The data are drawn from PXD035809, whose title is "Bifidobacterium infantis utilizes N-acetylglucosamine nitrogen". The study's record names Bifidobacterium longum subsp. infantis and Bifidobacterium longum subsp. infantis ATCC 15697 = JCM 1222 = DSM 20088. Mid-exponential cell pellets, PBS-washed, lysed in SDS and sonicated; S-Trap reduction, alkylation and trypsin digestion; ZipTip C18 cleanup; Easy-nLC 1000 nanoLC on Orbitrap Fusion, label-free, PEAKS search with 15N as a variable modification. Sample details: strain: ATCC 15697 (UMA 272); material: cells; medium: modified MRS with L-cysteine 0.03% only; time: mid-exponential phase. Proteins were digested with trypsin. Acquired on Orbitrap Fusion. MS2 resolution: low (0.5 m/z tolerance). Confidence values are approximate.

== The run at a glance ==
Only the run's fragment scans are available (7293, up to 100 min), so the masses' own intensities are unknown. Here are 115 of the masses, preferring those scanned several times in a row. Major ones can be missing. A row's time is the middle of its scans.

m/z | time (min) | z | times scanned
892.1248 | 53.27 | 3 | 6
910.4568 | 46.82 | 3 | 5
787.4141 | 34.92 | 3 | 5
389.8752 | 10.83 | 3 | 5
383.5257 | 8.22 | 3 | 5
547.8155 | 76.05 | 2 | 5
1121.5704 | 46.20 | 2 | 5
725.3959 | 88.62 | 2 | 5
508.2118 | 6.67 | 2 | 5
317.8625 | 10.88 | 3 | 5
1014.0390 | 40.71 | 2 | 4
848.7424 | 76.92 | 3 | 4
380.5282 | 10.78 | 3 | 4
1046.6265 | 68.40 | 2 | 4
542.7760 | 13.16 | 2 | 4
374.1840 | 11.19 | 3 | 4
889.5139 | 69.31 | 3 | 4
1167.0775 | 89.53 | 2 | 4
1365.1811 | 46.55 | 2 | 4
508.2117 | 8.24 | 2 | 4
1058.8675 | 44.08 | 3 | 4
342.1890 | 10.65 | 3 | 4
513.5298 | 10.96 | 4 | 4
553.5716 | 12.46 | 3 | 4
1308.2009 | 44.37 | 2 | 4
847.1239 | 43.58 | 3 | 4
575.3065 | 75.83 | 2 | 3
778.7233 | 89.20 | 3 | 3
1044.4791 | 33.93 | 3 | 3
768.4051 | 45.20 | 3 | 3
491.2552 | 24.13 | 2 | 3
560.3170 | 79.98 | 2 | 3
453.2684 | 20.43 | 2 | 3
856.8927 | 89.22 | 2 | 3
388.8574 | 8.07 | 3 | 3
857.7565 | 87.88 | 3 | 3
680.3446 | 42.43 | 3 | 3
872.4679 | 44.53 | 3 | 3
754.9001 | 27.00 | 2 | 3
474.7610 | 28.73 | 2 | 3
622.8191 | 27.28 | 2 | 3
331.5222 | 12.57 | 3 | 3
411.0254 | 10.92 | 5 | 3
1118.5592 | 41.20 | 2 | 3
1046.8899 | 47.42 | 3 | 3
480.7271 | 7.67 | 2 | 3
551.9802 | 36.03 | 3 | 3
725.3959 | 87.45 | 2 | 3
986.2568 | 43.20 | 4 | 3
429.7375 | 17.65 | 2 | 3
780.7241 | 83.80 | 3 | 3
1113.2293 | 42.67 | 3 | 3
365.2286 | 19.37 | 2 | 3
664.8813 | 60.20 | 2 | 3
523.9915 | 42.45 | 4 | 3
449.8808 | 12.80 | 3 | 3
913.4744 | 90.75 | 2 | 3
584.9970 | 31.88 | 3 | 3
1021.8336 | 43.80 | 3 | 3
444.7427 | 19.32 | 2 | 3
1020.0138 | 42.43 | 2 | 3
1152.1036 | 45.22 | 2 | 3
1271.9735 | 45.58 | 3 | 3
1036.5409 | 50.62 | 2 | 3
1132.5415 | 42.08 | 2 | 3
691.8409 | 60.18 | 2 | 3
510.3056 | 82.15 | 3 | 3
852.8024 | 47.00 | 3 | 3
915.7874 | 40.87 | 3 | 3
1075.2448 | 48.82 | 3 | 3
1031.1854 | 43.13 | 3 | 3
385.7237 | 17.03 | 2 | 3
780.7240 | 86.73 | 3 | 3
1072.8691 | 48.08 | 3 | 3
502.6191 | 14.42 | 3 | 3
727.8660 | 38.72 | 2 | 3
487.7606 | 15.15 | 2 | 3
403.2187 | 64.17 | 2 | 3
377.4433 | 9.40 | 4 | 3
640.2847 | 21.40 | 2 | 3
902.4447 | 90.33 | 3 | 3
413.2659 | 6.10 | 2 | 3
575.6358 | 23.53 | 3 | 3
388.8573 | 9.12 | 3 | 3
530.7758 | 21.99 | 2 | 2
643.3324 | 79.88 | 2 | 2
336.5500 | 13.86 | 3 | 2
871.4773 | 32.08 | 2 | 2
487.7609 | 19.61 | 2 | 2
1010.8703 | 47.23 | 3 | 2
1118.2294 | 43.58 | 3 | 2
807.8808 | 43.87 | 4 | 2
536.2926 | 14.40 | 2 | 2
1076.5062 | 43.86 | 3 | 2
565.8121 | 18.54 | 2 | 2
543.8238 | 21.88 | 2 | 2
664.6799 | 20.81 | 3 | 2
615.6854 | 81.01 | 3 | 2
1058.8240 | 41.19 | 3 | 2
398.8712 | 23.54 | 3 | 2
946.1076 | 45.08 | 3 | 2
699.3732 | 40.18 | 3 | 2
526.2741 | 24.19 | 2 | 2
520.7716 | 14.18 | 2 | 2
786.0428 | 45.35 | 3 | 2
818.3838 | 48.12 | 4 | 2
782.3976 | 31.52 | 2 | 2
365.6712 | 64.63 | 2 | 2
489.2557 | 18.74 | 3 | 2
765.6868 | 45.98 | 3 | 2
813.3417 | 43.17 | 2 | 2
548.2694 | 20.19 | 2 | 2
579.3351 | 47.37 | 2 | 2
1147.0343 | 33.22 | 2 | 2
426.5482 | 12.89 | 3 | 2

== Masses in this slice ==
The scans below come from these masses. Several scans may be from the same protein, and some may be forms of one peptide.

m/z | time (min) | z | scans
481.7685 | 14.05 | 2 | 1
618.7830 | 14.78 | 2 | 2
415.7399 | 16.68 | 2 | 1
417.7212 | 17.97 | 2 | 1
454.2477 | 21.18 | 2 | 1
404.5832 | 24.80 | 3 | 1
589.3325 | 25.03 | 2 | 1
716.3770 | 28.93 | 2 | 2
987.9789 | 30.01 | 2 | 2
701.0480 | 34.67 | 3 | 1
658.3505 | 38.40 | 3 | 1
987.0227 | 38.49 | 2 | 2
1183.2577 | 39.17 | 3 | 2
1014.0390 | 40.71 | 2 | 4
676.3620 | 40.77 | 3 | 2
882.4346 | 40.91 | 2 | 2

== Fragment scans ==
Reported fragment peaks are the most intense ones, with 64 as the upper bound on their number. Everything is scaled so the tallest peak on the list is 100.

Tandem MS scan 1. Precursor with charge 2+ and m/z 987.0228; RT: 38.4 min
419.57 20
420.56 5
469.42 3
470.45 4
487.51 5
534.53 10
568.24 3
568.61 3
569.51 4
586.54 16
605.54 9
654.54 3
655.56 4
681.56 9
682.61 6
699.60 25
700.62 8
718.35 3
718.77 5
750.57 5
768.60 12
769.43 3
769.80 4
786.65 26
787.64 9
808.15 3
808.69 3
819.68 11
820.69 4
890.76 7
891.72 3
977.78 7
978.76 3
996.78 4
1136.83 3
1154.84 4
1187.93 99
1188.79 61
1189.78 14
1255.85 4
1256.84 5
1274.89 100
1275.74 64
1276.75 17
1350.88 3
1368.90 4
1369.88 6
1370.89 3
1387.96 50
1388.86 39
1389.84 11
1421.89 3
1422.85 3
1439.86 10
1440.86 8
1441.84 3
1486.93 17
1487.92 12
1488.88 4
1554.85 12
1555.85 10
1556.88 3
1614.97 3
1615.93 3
Peak identities: y3+ at 419.57, y3+ 13C at 420.56, b5-H2O+ at 469.42, b5-NH3+ at 470.45, b5+ at 487.51, y4+ at 534.53, b6-H2O+ at 568.61, b6-NH3+ at 569.51, b6+ at 586.54, y5+ at 605.54, b7-H2O+ at 681.56, b7+ at 699.60, b8-H2O+ at 768.60, b8-H2O+ 13C at 769.43, b8+ at 786.65, b8+ 13C at 787.64, y15++ at 808.15, y7+ at 819.68, y7+ 13C at 820.69, y8+ at 890.76, y8+ 13C at 891.72, y9+ at 977.78, b10+ at 996.78, b12-H2O+ at 1136.83, b12+ at 1154.84, y11+ at 1187.93, y11+ 13C at 1188.79, b13+ at 1255.85, y12-H2O+ at 1256.84, y12+ at 1274.89, y12+ 13C at 1275.74, b14-H2O+ at 1350.88, b14+ at 1368.90, y13-H2O+ at 1369.88, y13+ at 1387.96, y13+ 13C at 1388.86, b15-H2O+ at 1421.89, b15-H2O+ 13C at 1422.85, b15+ at 1439.86, b15+ 13C at 1440.86, y14+ at 1486.93, y14+ 13C at 1487.92
Assignment: SGDVQVLSPISATLADPFR (0.99)
Source protein: Extracellular solute-binding protein, family 5 (Blon_2012, B7GUD3)

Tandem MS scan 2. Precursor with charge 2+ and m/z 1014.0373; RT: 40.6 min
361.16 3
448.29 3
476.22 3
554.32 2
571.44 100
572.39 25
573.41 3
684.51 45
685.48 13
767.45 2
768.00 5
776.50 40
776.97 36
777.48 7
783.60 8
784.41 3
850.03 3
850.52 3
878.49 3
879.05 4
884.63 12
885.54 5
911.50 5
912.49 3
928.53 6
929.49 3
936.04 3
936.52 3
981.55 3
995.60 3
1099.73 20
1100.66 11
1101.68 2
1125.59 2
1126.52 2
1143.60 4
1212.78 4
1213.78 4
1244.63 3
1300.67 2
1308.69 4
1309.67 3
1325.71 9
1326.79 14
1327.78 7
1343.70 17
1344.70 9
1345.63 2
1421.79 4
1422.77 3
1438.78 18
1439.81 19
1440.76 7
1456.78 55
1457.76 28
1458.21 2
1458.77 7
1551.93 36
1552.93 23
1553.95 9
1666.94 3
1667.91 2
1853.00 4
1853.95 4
Peak identities: y2+ at 361.16, a5+ at 448.29, b5+ at 476.22, y4-NH3+ at 554.32, y4+ at 571.44, y4+ 13C at 572.39, y5+ at 684.51, y5+ 13C at 685.48, y13++ at 776.50, y6+ at 783.60, y6+ 13C at 784.41, y14++ at 850.03, y15++ at 878.49, y7+ at 884.63, y7+ 13C at 885.54, b9-NH3+ at 911.50, b9-NH3+ 13C at 912.49, b9+ at 928.53, b9+ 13C at 929.49, y16++ at 936.04, y8-NH3+ at 995.60, y9+ at 1099.73, y9+ 13C at 1100.66, b11-H2O+ at 1125.59, b11-NH3+ at 1126.52, b11+ at 1143.60, y10+ at 1212.78, y10+ 13C at 1213.78, b12+ at 1244.63, b13-H2O+ at 1325.71, y11+ at 1326.79, y11+ 13C at 1327.78, b13+ at 1343.70, b13+ 13C at 1344.70, b14-H2O+ at 1438.78, b14-NH3+ at 1439.81, b14-NH3+ 13C at 1440.76, b14+ at 1456.78, b14+ 13C at 1457.76, y13+ at 1551.93, y13+ 13C at 1552.93, b16+ at 1666.94, b16+ 13C at 1667.91, b17+ at 1853.00
Assignment: GVDGFPQNLSQTVLPLWR (0.99)
Source protein: Extracellular solute-binding protein, family 5 (Blon_2012, B7GUD3)

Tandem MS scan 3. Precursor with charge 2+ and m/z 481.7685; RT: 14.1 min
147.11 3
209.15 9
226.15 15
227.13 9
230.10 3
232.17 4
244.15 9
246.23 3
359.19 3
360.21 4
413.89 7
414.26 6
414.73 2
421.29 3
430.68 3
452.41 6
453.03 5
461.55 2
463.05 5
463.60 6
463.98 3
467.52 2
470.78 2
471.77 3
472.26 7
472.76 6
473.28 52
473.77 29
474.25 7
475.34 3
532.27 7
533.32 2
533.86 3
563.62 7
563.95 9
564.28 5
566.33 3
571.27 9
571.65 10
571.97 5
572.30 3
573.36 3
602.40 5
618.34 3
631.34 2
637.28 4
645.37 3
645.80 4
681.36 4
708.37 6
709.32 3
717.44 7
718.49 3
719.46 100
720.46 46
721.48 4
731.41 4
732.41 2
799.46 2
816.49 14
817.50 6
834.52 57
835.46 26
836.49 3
Peak identities: y1+ at 147.11, b2-H2O+ at 226.15, b2+ at 244.15, y2+ at 246.23, b5+ at 618.34, b6+ at 717.44, b6+ 13C at 718.49, y6+ at 719.46, y6+ 13C at 720.46, b7-NH3+ at 799.46, b7+ at 816.49, y7+ at 834.52, y7+ 13C at 835.46
Assignment: KDPNYVVK (0.98)
Source protein: Extracellular solute-binding protein, family 5 (Blon_2012, B7GUD3)

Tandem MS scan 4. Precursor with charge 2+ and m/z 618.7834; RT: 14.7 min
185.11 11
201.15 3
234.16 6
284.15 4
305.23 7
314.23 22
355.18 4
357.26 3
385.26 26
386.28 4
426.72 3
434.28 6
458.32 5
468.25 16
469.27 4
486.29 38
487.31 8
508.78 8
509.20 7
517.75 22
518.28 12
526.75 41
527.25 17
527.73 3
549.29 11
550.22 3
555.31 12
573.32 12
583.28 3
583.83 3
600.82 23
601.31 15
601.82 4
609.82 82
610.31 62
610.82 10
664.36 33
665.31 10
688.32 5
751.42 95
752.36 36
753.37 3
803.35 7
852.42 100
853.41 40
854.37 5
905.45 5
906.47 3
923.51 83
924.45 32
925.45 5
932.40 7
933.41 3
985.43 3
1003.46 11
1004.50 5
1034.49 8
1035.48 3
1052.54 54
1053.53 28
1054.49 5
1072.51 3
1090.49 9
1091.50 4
Peak identities: b2+ at 185.11, y2+ at 234.16, y3+ at 305.23, b3+ at 314.23, a4+ at 357.26, b4+ at 385.26, b4+ 13C at 386.28, y8++ at 426.72, y4+ at 434.28, a5+ at 458.32, b5-H2O+ at 468.25, b5+ at 486.29, b5+ 13C at 487.31, y10-H2O++ at 517.75, y10++ at 526.75, y5+ at 549.29, y5+ 13C at 550.22, b6-H2O+ at 555.31, b6+ at 573.32, y11++ at 583.28, prec-H2O++ at 609.82, y6+ at 664.36, y6+ 13C at 665.31, b7+ at 688.32, y7+ at 751.42, y7+ 13C at 752.36, b8+ at 803.35, y8+ at 852.42, y8+ 13C at 853.41, y9-H2O+ at 905.45, y9+ at 923.51, y9+ 13C at 924.45, b9+ at 932.40, b9+ 13C at 933.41, b10-H2O+ at 985.43, b10+ at 1003.46, b10+ 13C at 1004.50, y10-H2O+ at 1034.49, y10+ at 1052.54, y10+ 13C at 1053.53, b11-H2O+ at 1072.51, b11+ at 1090.49, b11+ 13C at 1091.50
Assignment: ALEATSDDEASK (0.99)
Source protein: Extracellular solute-binding protein, family 5 (Blon_2012, B7GUD3)

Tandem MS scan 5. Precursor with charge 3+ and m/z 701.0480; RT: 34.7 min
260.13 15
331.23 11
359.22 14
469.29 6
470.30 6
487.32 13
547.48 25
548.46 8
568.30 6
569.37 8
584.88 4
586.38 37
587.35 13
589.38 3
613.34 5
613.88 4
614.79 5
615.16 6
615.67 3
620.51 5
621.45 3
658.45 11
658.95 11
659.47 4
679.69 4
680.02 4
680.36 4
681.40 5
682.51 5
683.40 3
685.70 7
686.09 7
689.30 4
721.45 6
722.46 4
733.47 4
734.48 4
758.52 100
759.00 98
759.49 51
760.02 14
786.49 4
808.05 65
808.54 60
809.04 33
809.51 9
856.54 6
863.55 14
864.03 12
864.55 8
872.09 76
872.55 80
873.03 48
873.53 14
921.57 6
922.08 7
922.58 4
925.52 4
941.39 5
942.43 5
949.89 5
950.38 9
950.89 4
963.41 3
Against scan 1, the neutral mass is about 128.09 Da heavier. Recurring here: that scan's b5+, b6+ and b8+. Shifted by that mass, divided by the ion's charge: scan 1's y3+ to 547.48 (y4+ here), y5+ to 733.47 (y6+ here), y15++ to 872.09 (y16++ here).
Peak identities: b3+ at 260.13, a4+ at 331.23, b4+ at 359.22, b5-H2O+ at 469.29, b5+ at 487.32, y4+ at 547.48, y4+ 13C at 548.46, b6+ at 586.38, b6+ 13C at 587.35, y12++ at 658.45, b7-H2O+ at 681.40, y6+ at 733.47, y14++ at 758.52, b8+ at 786.49, y15++ at 808.05, y16++ at 872.09, y17++ at 921.57
Assignment: SGDVQVLSPISATLADPFRK (0.90)
Source protein: Extracellular solute-binding protein, family 5 (Blon_2012, B7GUD3)

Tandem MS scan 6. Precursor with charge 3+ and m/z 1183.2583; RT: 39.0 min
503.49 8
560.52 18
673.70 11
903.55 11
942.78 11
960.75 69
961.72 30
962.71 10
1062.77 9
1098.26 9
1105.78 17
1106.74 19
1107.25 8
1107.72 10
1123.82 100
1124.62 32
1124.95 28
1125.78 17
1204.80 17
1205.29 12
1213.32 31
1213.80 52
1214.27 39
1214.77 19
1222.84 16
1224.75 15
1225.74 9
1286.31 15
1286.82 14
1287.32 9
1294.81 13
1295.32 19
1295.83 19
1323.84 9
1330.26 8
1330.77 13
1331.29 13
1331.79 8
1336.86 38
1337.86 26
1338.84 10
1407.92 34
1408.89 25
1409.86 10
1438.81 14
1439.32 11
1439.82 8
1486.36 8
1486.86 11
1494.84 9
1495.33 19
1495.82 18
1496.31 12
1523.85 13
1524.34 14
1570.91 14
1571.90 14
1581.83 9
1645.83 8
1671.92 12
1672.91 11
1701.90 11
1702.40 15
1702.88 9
Peak identities: y4+ at 503.49, y5+ at 560.52, y6+ at 673.70, y8+ at 903.55, y9+ at 960.75, y9+ 13C at 961.72, b20++ or y10-NH3+ at 1106.74, y10+ at 1123.82, y10+ 13C at 1124.62, b22++ at 1213.32, y11+ at 1222.84, b11+ at 1224.75, b11+ 13C at 1225.74, b23++ at 1294.81, y12+ at 1336.86, y12+ 13C at 1337.86, y13+ at 1407.92, y13+ 13C at 1408.89, b27++ at 1494.84, y14+ at 1570.91, y14+ 13C at 1571.90, y15+ at 1671.92, y15+ 13C at 1672.91
Assignment: LMEQAGYSESKPLDLTLTYANVYGTELGDQLK (0.90)
Source protein: Extracellular solute-binding protein, family 5 (Blon_2012, B7GUD3)

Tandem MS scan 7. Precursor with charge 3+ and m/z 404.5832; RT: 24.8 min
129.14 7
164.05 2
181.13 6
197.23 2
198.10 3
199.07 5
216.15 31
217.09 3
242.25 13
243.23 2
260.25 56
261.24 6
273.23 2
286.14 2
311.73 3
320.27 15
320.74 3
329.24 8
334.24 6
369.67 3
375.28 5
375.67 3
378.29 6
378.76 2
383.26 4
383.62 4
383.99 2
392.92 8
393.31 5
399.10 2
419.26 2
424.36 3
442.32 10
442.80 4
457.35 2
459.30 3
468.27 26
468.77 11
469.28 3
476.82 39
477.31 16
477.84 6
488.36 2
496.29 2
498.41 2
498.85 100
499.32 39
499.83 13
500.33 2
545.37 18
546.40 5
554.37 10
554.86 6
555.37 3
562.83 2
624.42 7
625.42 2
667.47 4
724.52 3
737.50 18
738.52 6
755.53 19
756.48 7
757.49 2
Peak identities: y1-H2O+ at 129.14, b2-H2O+ at 198.10, b2-NH3+ at 199.07, b2+ at 216.15, y2-H2O+ at 242.25, y2+ at 260.25, b3+ at 329.24, b6++ at 334.24, y3+ at 375.28, y7++ at 378.29, y8++ at 442.32, b4+ at 457.35, b9-NH3++ or b9-H2O++ at 468.27, b9++ at 476.82, y4+ at 488.36, y9++ at 498.85, y5+ at 545.37, y5+ 13C at 546.40, b5+ at 554.37, b6+ at 667.47, b7+ at 724.52, y7-H2O+ at 737.50, y7+ at 755.53, y7+ 13C at 756.48
Assignment: SQLKPIGIDLK (0.98)
Source protein: Extracellular solute-binding protein, family 5 (Blon_2012, B7GUD3)

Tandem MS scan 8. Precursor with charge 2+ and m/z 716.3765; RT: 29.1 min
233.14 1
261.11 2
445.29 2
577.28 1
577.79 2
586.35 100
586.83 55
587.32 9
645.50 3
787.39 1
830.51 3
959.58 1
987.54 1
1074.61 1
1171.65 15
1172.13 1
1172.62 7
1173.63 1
Peak identities: y11++ at 586.35, y6+ at 645.50, b7+ at 787.39, y8+ at 830.51, b9+ at 987.54, y10+ at 1074.61, y11+ at 1171.65, b11+ at 1172.62, b11+ 13C at 1173.63
Assignment: FLPDENASINALK (0.99)
Source protein: Extracellular solute-binding protein, family 5 (Blon_2012, B7GUD3)

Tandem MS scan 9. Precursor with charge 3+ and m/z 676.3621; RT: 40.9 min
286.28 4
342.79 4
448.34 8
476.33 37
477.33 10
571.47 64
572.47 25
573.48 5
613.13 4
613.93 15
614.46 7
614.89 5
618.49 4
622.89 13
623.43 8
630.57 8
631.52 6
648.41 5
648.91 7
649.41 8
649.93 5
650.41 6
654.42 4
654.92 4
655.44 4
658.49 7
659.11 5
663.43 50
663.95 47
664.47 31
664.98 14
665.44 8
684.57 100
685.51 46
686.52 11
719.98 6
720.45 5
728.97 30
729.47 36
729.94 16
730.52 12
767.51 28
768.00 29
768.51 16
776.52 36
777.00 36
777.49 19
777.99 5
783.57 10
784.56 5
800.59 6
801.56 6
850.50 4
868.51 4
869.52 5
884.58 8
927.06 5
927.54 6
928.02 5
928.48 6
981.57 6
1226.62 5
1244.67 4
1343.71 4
Same neutral mass as scan 2, in a different charge state and at about the same time. Shared peaks include scan 2's b5+, b12+, b13+, y4+, y5+, y6+, y7+ and y13++.
Peak identities: y4++ at 286.28, y5++ at 342.79, a5+ at 448.34, b5+ at 476.33, b5+ 13C at 477.33, y4+ at 571.47, b12-H2O++ at 613.93, b12++ at 622.89, y11++ at 663.95, y5+ at 684.57, y5+ 13C at 685.51, b14++ at 728.97, y13-H2O++ at 767.51, y13++ at 776.52, y6+ at 783.57, y6+ 13C at 784.56, y7+ at 884.58, b12+ at 1244.67, b13+ at 1343.71
Assignment: GVDGFPQNLSQTVLPLWR (0.90)
Source protein: Extracellular solute-binding protein, family 5 (Blon_2012, B7GUD3)

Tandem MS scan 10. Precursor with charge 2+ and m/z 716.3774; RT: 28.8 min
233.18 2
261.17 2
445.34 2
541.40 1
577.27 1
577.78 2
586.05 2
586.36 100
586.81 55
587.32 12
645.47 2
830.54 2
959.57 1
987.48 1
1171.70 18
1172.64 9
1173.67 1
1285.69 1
Same precursor as scan 8 and at about the same time. Shared peaks include that scan's b9+, b11+, y6+, y8+, y11+ and y11++.
Peak identities: a2+ at 233.18, b2+ at 261.17, y5-NH3+ at 541.40, y11++ at 586.36, y6+ at 645.47, y8+ at 830.54, b9+ at 987.48, y11+ at 1171.70, b11+ at 1172.64, b11+ 13C at 1173.67, b12+ at 1285.69
Assignment: FLPDENASINALK (0.99)
Source protein: Extracellular solute-binding protein, family 5 (Blon_2012, B7GUD3)

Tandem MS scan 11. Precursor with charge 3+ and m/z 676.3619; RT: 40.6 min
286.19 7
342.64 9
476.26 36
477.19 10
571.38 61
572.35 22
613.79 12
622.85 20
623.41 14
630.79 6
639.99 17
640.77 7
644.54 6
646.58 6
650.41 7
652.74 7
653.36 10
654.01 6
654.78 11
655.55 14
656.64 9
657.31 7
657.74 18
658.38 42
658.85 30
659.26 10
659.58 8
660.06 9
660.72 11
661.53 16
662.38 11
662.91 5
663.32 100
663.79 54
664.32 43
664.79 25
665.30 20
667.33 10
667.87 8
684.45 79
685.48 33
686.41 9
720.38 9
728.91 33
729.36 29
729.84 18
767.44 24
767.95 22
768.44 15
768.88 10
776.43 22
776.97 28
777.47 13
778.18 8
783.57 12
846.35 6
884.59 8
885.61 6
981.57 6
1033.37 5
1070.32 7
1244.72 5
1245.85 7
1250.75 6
Same precursor as scan 9 and at about the same time. The peaks in common include scan 9's b14++, y4+, y4++, y5+, y6+, y7+, y11++ and y13++.
Peak identities: y4++ at 286.19, b5+ at 476.26, b5+ 13C at 477.19, y4+ at 571.38, b12-H2O++ at 613.79, b12++ at 622.85, y11++ at 663.79, y5-NH3+ at 667.33, y5+ at 684.45, y5+ 13C at 685.48, b14++ at 728.91, y13-H2O++ at 767.44, y13++ at 776.43, y6+ at 783.57, y7+ at 884.59, b12+ at 1244.72
Assignment: GVDGFPQNLSQTVLPLWR (0.90)
Source protein: Extracellular solute-binding protein, family 5 (Blon_2012, B7GUD3)

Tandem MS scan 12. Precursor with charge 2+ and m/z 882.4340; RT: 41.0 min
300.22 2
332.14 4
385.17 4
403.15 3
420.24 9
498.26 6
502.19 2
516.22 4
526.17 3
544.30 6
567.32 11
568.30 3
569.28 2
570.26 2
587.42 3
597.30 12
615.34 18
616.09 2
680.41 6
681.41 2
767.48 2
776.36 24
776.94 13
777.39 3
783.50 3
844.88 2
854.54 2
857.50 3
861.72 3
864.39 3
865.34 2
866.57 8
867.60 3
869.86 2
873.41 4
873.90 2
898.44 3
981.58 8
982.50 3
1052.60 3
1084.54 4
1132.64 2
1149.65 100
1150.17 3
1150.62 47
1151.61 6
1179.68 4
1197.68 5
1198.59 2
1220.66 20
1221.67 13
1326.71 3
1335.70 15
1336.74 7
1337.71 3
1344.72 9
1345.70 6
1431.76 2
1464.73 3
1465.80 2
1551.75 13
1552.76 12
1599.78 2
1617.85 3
Peak identities: b3+ at 300.22, y3-NH3+ at 403.15, y3+ at 420.24, a5+ at 516.22, b5+ at 544.30, y4+ at 567.32, y4+ 13C at 568.30, a6+ at 587.42, b6-H2O+ at 597.30, b6+ at 615.34, y5+ at 680.41, y5+ 13C at 681.41, y13++ at 776.36, b8+ at 783.50, y6+ at 866.57, y6+ 13C at 867.60, b9+ at 898.44, y7+ at 981.58, y7+ 13C at 982.50, y8+ at 1052.60, b10+ at 1084.54, y9-NH3+ at 1132.64, y9+ at 1149.65, b11-H2O+ at 1179.68, b11+ at 1197.68, b11+ 13C at 1198.59, y10+ at 1220.66, y10+ 13C at 1221.67, b12-H2O+ at 1326.71, y11+ at 1335.70, y11+ 13C at 1336.74, b12+ at 1344.72, b12+ 13C at 1345.70, b13+ at 1431.76, y12+ at 1464.73, y12+ 13C at 1465.80, y13+ at 1551.75, y13+ 13C at 1552.76, b14-H2O+ at 1599.78, b14+ at 1617.85
Assignment: IVSEDAPADWLFSWK (0.99)
Source protein: Extracellular solute-binding protein, family 5 (Blon_2012, B7GUD3)

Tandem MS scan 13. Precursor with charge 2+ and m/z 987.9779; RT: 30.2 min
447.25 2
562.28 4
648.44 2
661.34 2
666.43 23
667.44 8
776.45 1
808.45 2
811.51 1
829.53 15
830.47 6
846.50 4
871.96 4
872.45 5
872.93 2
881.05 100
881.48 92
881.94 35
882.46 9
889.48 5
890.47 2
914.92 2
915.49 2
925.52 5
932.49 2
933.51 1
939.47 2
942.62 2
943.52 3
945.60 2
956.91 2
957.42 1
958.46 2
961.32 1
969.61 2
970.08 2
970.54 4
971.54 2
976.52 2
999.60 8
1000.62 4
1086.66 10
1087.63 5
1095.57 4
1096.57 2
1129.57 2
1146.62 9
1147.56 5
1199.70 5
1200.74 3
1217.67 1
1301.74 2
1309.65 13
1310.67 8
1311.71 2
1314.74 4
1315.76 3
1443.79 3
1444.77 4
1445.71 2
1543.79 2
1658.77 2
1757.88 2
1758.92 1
Peak identities: b6+ at 661.34, y6+ at 666.43, y6+ 13C at 667.44, y7+ at 829.53, y7+ 13C at 830.47, y16-H2O++ at 871.96, y16++ at 881.05, b8+ at 889.48, b8+ 13C at 890.47, y8-NH3+ at 925.52, y8+ at 942.62, b9-H2O+ at 958.46, b9+ at 976.52, y9+ at 999.60, y9+ 13C at 1000.62, y10+ at 1086.66, y10+ 13C at 1087.63, b11-NH3+ at 1129.57, b11+ at 1146.62, b11+ 13C at 1147.56, y11+ at 1199.70, y11+ 13C at 1200.74, b12+ at 1309.65, b12+ 13C at 1310.67, y12+ at 1314.74, y12+ 13C at 1315.76, y13+ at 1443.79, b14+ at 1543.79, b15+ at 1658.77, b16+ at 1757.88, b16+ 13C at 1758.92
Assignment: VDPGYEDLSGLYPHDVAK (0.99)
Source protein: Extracellular solute-binding protein, family 5 (Blon_2012, B7GUD3)

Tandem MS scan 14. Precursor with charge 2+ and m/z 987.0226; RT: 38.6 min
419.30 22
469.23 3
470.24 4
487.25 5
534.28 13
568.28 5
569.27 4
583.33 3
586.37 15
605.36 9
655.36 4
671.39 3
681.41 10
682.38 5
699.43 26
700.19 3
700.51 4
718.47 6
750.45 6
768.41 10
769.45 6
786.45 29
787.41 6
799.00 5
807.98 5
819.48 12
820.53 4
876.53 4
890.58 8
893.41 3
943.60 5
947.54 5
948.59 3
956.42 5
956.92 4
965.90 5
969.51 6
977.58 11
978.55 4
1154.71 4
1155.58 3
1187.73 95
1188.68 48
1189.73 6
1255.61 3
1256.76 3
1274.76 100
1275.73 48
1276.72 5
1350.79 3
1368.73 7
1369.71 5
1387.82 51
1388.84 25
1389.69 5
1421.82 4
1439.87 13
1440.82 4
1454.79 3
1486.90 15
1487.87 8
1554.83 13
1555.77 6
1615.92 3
The same precursor as scan 1 and at about the same time. The peaks in common include that scan's y7+, y8+, y9+, y11+, y12+, y13+, y14+ and y15++.
Peak identities: y3+ at 419.30, b5-H2O+ at 469.23, b5-NH3+ at 470.24, b5+ at 487.25, y4+ at 534.28, b6-H2O+ at 568.28, b6+ at 586.37, y5+ at 605.36, a7+ at 671.39, b7-H2O+ at 681.41, b7+ at 699.43, y6+ at 718.47, b8-H2O+ at 768.41, b8+ at 786.45, b8+ 13C at 787.41, y15++ at 807.98, y7+ at 819.48, y7+ 13C at 820.53, y8+ at 890.58, y18++ at 943.60, y9+ at 977.58, b12+ at 1154.71, b12+ 13C at 1155.58, y11+ at 1187.73, y11+ 13C at 1188.68, b13+ at 1255.61, y12+ at 1274.76, y12+ 13C at 1275.73, b14-H2O+ at 1350.79, b14+ at 1368.73, y13+ at 1387.82, y13+ 13C at 1388.84, b15-H2O+ at 1421.82, b15+ at 1439.87, b15+ 13C at 1440.82, y14+ at 1486.90, y14+ 13C at 1487.87, b16+ at 1554.83, b16+ 13C at 1555.77
Assignment: SGDVQVLSPISATLADPFR (0.99)
Source protein: Extracellular solute-binding protein, family 5 (Blon_2012, B7GUD3)

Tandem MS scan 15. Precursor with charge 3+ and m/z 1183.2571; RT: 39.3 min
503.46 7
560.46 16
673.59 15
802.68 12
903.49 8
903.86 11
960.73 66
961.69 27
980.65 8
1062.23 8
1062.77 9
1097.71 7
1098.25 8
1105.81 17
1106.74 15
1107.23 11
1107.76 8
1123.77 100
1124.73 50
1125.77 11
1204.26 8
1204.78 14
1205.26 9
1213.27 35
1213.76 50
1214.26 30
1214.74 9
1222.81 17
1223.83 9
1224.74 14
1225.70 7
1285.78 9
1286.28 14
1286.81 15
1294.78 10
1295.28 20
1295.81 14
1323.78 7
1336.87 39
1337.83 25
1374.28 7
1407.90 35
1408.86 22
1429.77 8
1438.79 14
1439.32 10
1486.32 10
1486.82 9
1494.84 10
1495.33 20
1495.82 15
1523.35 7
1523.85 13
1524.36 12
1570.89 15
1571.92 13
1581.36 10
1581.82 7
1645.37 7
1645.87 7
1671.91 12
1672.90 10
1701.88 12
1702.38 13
Same precursor as scan 6 and at about the same time. Shared peaks include scan 6's y6+, y9+, y10+, y11+, y12+, y13+, y14+ and y15+.
Peak identities: y4+ at 503.46, y5+ at 560.46, y6+ at 673.59, y7+ at 802.68, y9+ at 960.73, y9+ 13C at 961.69, b18-H2O++ at 980.65, b19-H2O++ at 1062.23, b20-H2O++ at 1097.71, y10+ at 1123.77, y10+ 13C at 1124.73, b22-H2O++ at 1204.26, b22++ at 1213.27, y11+ at 1222.81, y11+ 13C at 1223.83, b11+ at 1224.74, b11+ 13C at 1225.70, b23-H2O++ at 1285.78, b23++ at 1294.78, y12+ at 1336.87, y12+ 13C at 1337.83, y13+ at 1407.90, y13+ 13C at 1408.86, b27++ at 1494.84, b28++ at 1523.35, y14+ at 1570.89, y14+ 13C at 1571.92, b15-NH3+ at 1645.87, y15+ at 1671.91, y15+ 13C at 1672.90
Assignment: LMEQAGYSESKPLDLTLTYANVYGTELGDQLK (0.90)
Source protein: Extracellular solute-binding protein, family 5 (Blon_2012, B7GUD3)

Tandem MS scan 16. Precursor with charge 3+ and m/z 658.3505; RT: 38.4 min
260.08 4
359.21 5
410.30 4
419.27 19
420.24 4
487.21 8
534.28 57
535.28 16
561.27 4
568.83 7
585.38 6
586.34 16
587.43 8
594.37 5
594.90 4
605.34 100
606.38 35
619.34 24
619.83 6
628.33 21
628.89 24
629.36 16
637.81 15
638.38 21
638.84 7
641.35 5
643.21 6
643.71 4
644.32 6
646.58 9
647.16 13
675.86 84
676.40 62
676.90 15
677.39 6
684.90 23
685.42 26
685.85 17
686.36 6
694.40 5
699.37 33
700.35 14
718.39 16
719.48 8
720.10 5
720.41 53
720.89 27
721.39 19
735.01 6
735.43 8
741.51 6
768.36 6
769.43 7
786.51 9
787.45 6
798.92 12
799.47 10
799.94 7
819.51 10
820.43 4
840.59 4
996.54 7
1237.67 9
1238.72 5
Same neutral mass as scan 14, at another charge and at about the same time. Shared peaks include scan 14's b6+, b7+, b8+, y3+, y4+, y5+, y6+ and y7+.
Peak identities: b3+ at 260.08, b4+ at 359.21, y7++ at 410.30, y3+ at 419.27, y3+ 13C at 420.24, b5+ at 487.21, y4+ at 534.28, y4+ 13C at 535.28, b12-H2O++ at 568.83, y11-H2O++ at 585.38, b6+ at 586.34, b6+ 13C at 587.43, y11++ at 594.37, y5+ at 605.34, y5+ 13C at 606.38, b13-H2O++ at 619.34, b13++ at 628.33, y12++ at 637.81, b14-H2O++ at 675.86, b14++ at 684.90, y13++ at 694.40, b7+ at 699.37, y6+ at 718.39, y6+ 13C at 719.48, b15++ at 720.41, y14-H2O++ at 735.01, b8-H2O+ at 768.36, b8+ at 786.51, b8+ 13C at 787.45, y15-H2O++ at 798.92, y7+ at 819.51, y7+ 13C at 820.43, b10+ at 996.54, b13-H2O+ at 1237.67, b13-H2O+ 13C at 1238.72
Assignment: SGDVQVLSPISATLADPFR (0.99)
Source protein: Extracellular solute-binding protein, family 5 (Blon_2012, B7GUD3)

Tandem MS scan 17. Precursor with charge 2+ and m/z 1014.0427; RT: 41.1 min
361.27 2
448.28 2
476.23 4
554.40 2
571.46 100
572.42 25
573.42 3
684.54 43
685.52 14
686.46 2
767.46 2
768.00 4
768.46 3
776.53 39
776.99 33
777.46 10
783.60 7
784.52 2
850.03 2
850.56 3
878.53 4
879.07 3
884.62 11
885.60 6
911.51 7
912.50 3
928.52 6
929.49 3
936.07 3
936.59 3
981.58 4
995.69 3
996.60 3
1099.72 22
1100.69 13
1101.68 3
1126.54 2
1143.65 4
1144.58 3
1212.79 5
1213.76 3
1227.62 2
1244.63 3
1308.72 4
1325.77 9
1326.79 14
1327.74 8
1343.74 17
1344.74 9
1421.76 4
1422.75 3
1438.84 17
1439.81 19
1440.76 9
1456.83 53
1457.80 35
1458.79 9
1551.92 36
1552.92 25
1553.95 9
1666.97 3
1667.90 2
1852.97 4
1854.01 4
The same neutral mass as scan 9, at another charge and at about the same time. Shared peaks include scan 9's b5+, b12+, b13+, y4+, y5+, y6+, y7+ and y13++.
Peak identities: y2+ at 361.27, a5+ at 448.28, b5+ at 476.23, y4-NH3+ at 554.40, y4+ at 571.46, y4+ 13C at 572.42, y5+ at 684.54, y5+ 13C at 685.52, y13++ at 776.53, y6+ at 783.60, y6+ 13C at 784.52, y14++ at 850.03, y15++ at 878.53, y7+ at 884.62, y7+ 13C at 885.60, b9-NH3+ at 911.51, b9-NH3+ 13C at 912.50, b9+ at 928.52, b9+ 13C at 929.49, y16++ at 936.07, y8-NH3+ at 995.69, y9+ at 1099.72, y9+ 13C at 1100.69, b11-NH3+ at 1126.54, b11+ at 1143.65, b11+ 13C at 1144.58, y10+ at 1212.79, y10+ 13C at 1213.76, b12-NH3+ at 1227.62, b12+ at 1244.63, b13-H2O+ at 1325.77, y11+ at 1326.79, y11+ 13C at 1327.74, b13+ at 1343.74, b13+ 13C at 1344.74, b14-H2O+ at 1438.84, b14-NH3+ at 1439.81, b14-NH3+ 13C at 1440.76, b14+ at 1456.83, b14+ 13C at 1457.80, y13+ at 1551.92, y13+ 13C at 1552.92, b16+ at 1666.97, b16+ 13C at 1667.90
Assignment: GVDGFPQNLSQTVLPLWR (0.99)
Source protein: Extracellular solute-binding protein, family 5 (Blon_2012, B7GUD3)

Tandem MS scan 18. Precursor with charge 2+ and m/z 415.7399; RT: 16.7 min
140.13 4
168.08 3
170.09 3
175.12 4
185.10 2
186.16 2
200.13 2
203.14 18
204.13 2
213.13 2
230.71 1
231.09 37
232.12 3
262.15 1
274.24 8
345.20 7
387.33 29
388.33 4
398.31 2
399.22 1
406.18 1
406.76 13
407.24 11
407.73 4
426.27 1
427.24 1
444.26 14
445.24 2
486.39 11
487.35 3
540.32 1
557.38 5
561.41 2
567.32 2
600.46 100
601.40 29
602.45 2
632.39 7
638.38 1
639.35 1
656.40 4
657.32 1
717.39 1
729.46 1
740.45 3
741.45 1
Peak identities: y1+ at 175.12, a2+ at 203.14, b2+ at 231.09, y2+ at 274.24, b3+ at 345.20, y3+ at 387.33, y3+ 13C at 388.33, prec-H2O++ at 406.76, b4+ at 444.26, b4+ 13C at 445.24, y4+ at 486.39, y4+ 13C at 487.35, b5+ at 557.38, y5+ at 600.46, y5+ 13C at 601.40, b6+ at 656.40, b6+ 13C at 657.32
Assignment: TENVIVR (0.99)
Source protein: Extracellular solute-binding protein, family 5 (Blon_2012, B7GUD3)

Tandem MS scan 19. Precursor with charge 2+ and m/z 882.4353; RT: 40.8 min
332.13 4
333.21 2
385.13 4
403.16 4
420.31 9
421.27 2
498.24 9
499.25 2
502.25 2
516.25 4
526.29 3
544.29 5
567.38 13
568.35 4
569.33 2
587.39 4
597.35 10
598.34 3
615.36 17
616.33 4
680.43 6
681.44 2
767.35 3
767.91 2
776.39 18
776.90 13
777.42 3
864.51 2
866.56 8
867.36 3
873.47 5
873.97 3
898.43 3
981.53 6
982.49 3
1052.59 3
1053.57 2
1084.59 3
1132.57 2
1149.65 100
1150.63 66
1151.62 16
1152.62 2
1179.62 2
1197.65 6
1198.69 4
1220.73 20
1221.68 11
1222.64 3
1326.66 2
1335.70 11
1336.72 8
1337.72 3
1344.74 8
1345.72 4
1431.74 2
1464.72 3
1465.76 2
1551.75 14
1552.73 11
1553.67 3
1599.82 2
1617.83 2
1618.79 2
Same precursor as scan 12 and at about the same time. Shared peaks include scan 12's y7+, y8+, y9+, y10+, y11+, y12+, y13+ and y13++.
Peak identities: y2+ at 333.21, y3+ at 420.31, y3+ 13C at 421.27, a5+ at 516.25, b5-H2O+ at 526.29, b5+ at 544.29, y4+ at 567.38, y4+ 13C at 568.35, a6+ at 587.39, b6-H2O+ at 597.35, b6+ at 615.36, b6+ 13C at 616.33, y5+ at 680.43, y5+ 13C at 681.44, y13++ at 776.39, y6+ at 866.56, y6+ 13C at 867.36, prec-H2O++ at 873.47, b9+ at 898.43, y7+ at 981.53, y7+ 13C at 982.49, y8+ at 1052.59, y8+ 13C at 1053.57, b10+ at 1084.59, y9-NH3+ at 1132.57, y9+ at 1149.65, y9+ 13C at 1150.63, b11-H2O+ at 1179.62, b11+ at 1197.65, b11+ 13C at 1198.69, y10+ at 1220.73, y10+ 13C at 1221.68, b12-H2O+ at 1326.66, y11+ at 1335.70, y11+ 13C at 1336.72, b12+ at 1344.74, b12+ 13C at 1345.72, b13+ at 1431.74, y12+ at 1464.72, y12+ 13C at 1465.76, y13+ at 1551.75, y13+ 13C at 1552.73, b14-H2O+ at 1599.82, b14+ at 1617.83, b14+ 13C at 1618.79
Assignment: IVSEDAPADWLFSWK (0.99)
Source protein: Extracellular solute-binding protein, family 5 (Blon_2012, B7GUD3)

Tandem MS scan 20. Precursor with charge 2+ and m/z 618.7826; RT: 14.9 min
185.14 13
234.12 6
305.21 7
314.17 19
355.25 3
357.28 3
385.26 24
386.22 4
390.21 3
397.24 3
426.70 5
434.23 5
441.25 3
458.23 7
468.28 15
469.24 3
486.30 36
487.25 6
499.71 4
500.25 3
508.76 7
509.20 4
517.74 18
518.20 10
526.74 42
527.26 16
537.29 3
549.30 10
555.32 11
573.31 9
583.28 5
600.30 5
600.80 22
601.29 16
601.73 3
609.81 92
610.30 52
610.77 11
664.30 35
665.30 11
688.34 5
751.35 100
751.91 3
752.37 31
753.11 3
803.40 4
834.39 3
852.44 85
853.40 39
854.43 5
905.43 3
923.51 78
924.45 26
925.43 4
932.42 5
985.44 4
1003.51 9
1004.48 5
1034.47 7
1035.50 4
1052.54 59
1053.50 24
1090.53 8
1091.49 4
Same precursor as scan 4 and at about the same time. Recurring here: that scan's y6+, y7+, y8+, y8++, y9+, y10+, y10++ and y11++.
Peak identities: b2+ at 185.14, y2+ at 234.12, y3+ at 305.21, b3+ at 314.17, a4+ at 357.28, b4+ at 385.26, b4+ 13C at 386.22, y8++ at 426.70, y4+ at 434.23, a5+ at 458.23, b5-H2O+ at 468.28, b5+ at 486.30, b5+ 13C at 487.25, y10-H2O++ at 517.74, y10++ at 526.74, y5+ at 549.30, b6-H2O+ at 555.32, b6+ at 573.31, y11++ at 583.28, prec-H2O++ at 609.81, y6+ at 664.30, y6+ 13C at 665.30, b7+ at 688.34, y7+ at 751.35, b8+ at 803.40, y8-H2O+ at 834.39, y8+ at 852.44, y8+ 13C at 853.40, y9-H2O+ at 905.43, y9+ at 923.51, y9+ 13C at 924.45, b9+ at 932.42, b10-H2O+ at 985.44, b10+ at 1003.51, b10+ 13C at 1004.48, y10-H2O+ at 1034.47, y10+ at 1052.54, y10+ 13C at 1053.50, b11+ at 1090.53, b11+ 13C at 1091.49
Assignment: ALEATSDDEASK (0.99)
Source protein: Extracellular solute-binding protein, family 5 (Blon_2012, B7GUD3)

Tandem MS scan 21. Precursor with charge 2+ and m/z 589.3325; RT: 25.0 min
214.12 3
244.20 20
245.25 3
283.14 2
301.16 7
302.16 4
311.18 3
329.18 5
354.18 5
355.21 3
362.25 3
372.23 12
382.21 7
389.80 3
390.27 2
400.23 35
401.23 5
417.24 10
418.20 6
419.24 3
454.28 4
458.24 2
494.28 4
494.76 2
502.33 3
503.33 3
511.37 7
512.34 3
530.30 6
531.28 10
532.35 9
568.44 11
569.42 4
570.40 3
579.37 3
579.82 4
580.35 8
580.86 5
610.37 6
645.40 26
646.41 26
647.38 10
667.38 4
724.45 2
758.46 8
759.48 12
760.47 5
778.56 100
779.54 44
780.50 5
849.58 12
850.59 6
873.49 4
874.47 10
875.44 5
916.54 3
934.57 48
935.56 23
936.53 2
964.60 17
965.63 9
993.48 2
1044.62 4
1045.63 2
Peak identities: b3+ at 214.12, y2+ at 244.20, a4+ at 301.16, b4-H2O+ at 311.18, b4+ at 329.18, a5+ at 372.23, b5-H2O+ at 382.21, y8++ at 389.80, b5+ at 400.23, b5+ 13C at 401.23, y4+ at 454.28, y5-NH3+ at 494.28, y5+ at 511.37, y5+ 13C at 512.34, y6+ at 568.44, y6+ 13C at 569.42, prec-H2O++ at 580.35, b7+ at 610.37, b8+ at 667.38, b9+ at 724.45, y8+ at 778.56, y8+ 13C at 779.54, y9+ at 849.58, y9+ 13C at 850.59, b11-H2O+ at 916.54, b11+ at 934.57, b11+ 13C at 935.56, y10+ at 964.60, y10+ 13C at 965.63
Assignment: GGVDAPLGGPIPK (0.99)
Source protein: Extracellular solute-binding protein, family 5 (Blon_2012, B7GUD3)

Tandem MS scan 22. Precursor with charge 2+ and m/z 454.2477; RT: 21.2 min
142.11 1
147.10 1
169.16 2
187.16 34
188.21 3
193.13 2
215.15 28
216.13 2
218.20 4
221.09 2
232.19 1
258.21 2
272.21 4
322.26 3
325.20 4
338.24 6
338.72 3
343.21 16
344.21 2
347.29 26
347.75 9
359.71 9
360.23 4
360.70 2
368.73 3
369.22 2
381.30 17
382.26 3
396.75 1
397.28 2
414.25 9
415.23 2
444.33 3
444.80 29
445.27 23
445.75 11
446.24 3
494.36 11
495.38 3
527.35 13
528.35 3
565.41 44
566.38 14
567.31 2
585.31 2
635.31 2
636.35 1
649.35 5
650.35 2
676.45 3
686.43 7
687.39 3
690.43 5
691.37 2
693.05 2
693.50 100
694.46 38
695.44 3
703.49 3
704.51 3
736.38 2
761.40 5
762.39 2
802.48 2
Peak identities: a2+ at 187.16, b2+ at 215.15, y2+ at 218.20, b3-H2O+ at 325.20, b3+ at 343.21, y6++ at 347.29, y3+ at 381.30, y3+ 13C at 382.26, b4+ at 414.25, b4+ 13C at 415.23, prec-H2O++ at 445.27, y4+ at 494.36, y4+ 13C at 495.38, b5+ at 527.35, b5+ 13C at 528.35, y5+ at 565.41, y5+ 13C at 566.38, y6-NH3+ at 676.45, b6+ at 690.43, b6+ 13C at 691.37, y6+ at 693.50, y6+ 13C at 694.46, b7+ at 761.40, b7+ 13C at 762.39
Assignment: DVQALYAK (0.99)
Source protein: Extracellular solute-binding protein, family 5 (Blon_2012, B7GUD3)

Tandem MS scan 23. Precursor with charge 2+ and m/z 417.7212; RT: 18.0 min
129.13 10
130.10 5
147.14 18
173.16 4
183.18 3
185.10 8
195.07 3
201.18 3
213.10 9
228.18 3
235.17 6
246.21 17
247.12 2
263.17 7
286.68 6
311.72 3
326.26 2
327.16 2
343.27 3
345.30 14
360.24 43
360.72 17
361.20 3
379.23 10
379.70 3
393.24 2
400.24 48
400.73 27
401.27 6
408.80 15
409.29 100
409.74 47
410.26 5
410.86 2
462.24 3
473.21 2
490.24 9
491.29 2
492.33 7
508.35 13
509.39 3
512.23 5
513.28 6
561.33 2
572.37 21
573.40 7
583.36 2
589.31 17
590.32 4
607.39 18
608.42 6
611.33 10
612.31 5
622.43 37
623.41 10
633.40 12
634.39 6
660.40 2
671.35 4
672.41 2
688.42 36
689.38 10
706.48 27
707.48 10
Against scan 3, this peptide measures about 128.09 Da lighter. The peaks in common include that scan's y1+ and y2+. Moved by the same mass: that scan's b5+ to 490.24 (b4+ here), b6+ to 589.31 (b5+ here), b7+ to 688.42 (b6+ here).
Peak identities: y1-H2O+ at 129.13, y1+ at 147.14, a2+ at 185.10, b2-H2O+ at 195.07, b2+ at 213.10, y2-H2O+ at 228.18, y2+ at 246.21, y5++ at 311.72, b3+ at 327.16, y3+ at 345.30, y6++ at 360.24, prec-H2O++ at 408.80, a4+ at 462.24, b4-NH3+ at 473.21, b4+ at 490.24, y4+ at 508.35, y4+ 13C at 509.39, a5+ at 561.33, b5-NH3+ at 572.37, b5-NH3+ 13C at 573.40, b5+ at 589.31, b5+ 13C at 590.32, y5+ at 622.43, y5+ 13C at 623.41, a6+ at 660.40, b6-NH3+ at 671.35, b6-NH3+ 13C at 672.41, b6+ at 688.42, b6+ 13C at 689.38
Assignment: DPNYVVK (0.99)
Source protein: Extracellular solute-binding protein, family 5 (Blon_2012, B7GUD3)

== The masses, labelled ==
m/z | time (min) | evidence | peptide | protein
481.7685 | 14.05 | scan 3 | KDPNYVVK | Extracellular solute-binding protein, family 5 (B7GUD3)
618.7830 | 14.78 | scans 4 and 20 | ALEATSDDEASK | Extracellular solute-binding protein, family 5 (B7GUD3)
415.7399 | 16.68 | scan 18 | TENVIVR | Extracellular solute-binding protein, family 5 (B7GUD3)
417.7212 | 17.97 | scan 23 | DPNYVVK | Extracellular solute-binding protein, family 5 (B7GUD3)
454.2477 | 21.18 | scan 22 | DVQALYAK | Extracellular solute-binding protein, family 5 (B7GUD3)
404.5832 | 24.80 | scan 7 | SQLKPIGIDLK | Extracellular solute-binding protein, family 5 (B7GUD3)
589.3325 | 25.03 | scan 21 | GGVDAPLGGPIPK | Extracellular solute-binding protein, family 5 (B7GUD3)
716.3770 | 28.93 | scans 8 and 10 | FLPDENASINALK | Extracellular solute-binding protein, family 5 (B7GUD3)
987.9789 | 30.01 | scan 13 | VDPGYEDLSGLYPHDVAK | Extracellular solute-binding protein, family 5 (B7GUD3)
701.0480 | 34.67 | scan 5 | SGDVQVLSPISATLADPFRK | Extracellular solute-binding protein, family 5 (B7GUD3)
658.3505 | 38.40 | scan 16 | SGDVQVLSPISATLADPFR | Extracellular solute-binding protein, family 5 (B7GUD3)
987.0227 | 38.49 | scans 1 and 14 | SGDVQVLSPISATLADPFR | Extracellular solute-binding protein, family 5 (B7GUD3)
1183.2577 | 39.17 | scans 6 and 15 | LMEQAGYSESKPLDLTLTYANVYGTELGDQLK | Extracellular solute-binding protein, family 5 (B7GUD3)
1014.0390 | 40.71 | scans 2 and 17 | GVDGFPQNLSQTVLPLWR | Extracellular solute-binding protein, family 5 (B7GUD3)
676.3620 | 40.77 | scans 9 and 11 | GVDGFPQNLSQTVLPLWR | Extracellular solute-binding protein, family 5 (B7GUD3)
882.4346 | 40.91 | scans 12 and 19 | IVSEDAPADWLFSWK | Extracellular solute-binding protein, family 5 (B7GUD3)

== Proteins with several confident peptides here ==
- Scans 1, 2, 3, 4, 5, 6, 7, 8, 9, 10, 11, 12, 13, 14, 15, 16, 17, 18, 19, 20, 21, 22 and 23: 14 peptides of Extracellular solute-binding protein, family 5 (Blon_2012, B7GUD3). These scans cover residues 271-317, 359-389, 393-435, 483-502, 510-524 and 532-549 of its 554 residues.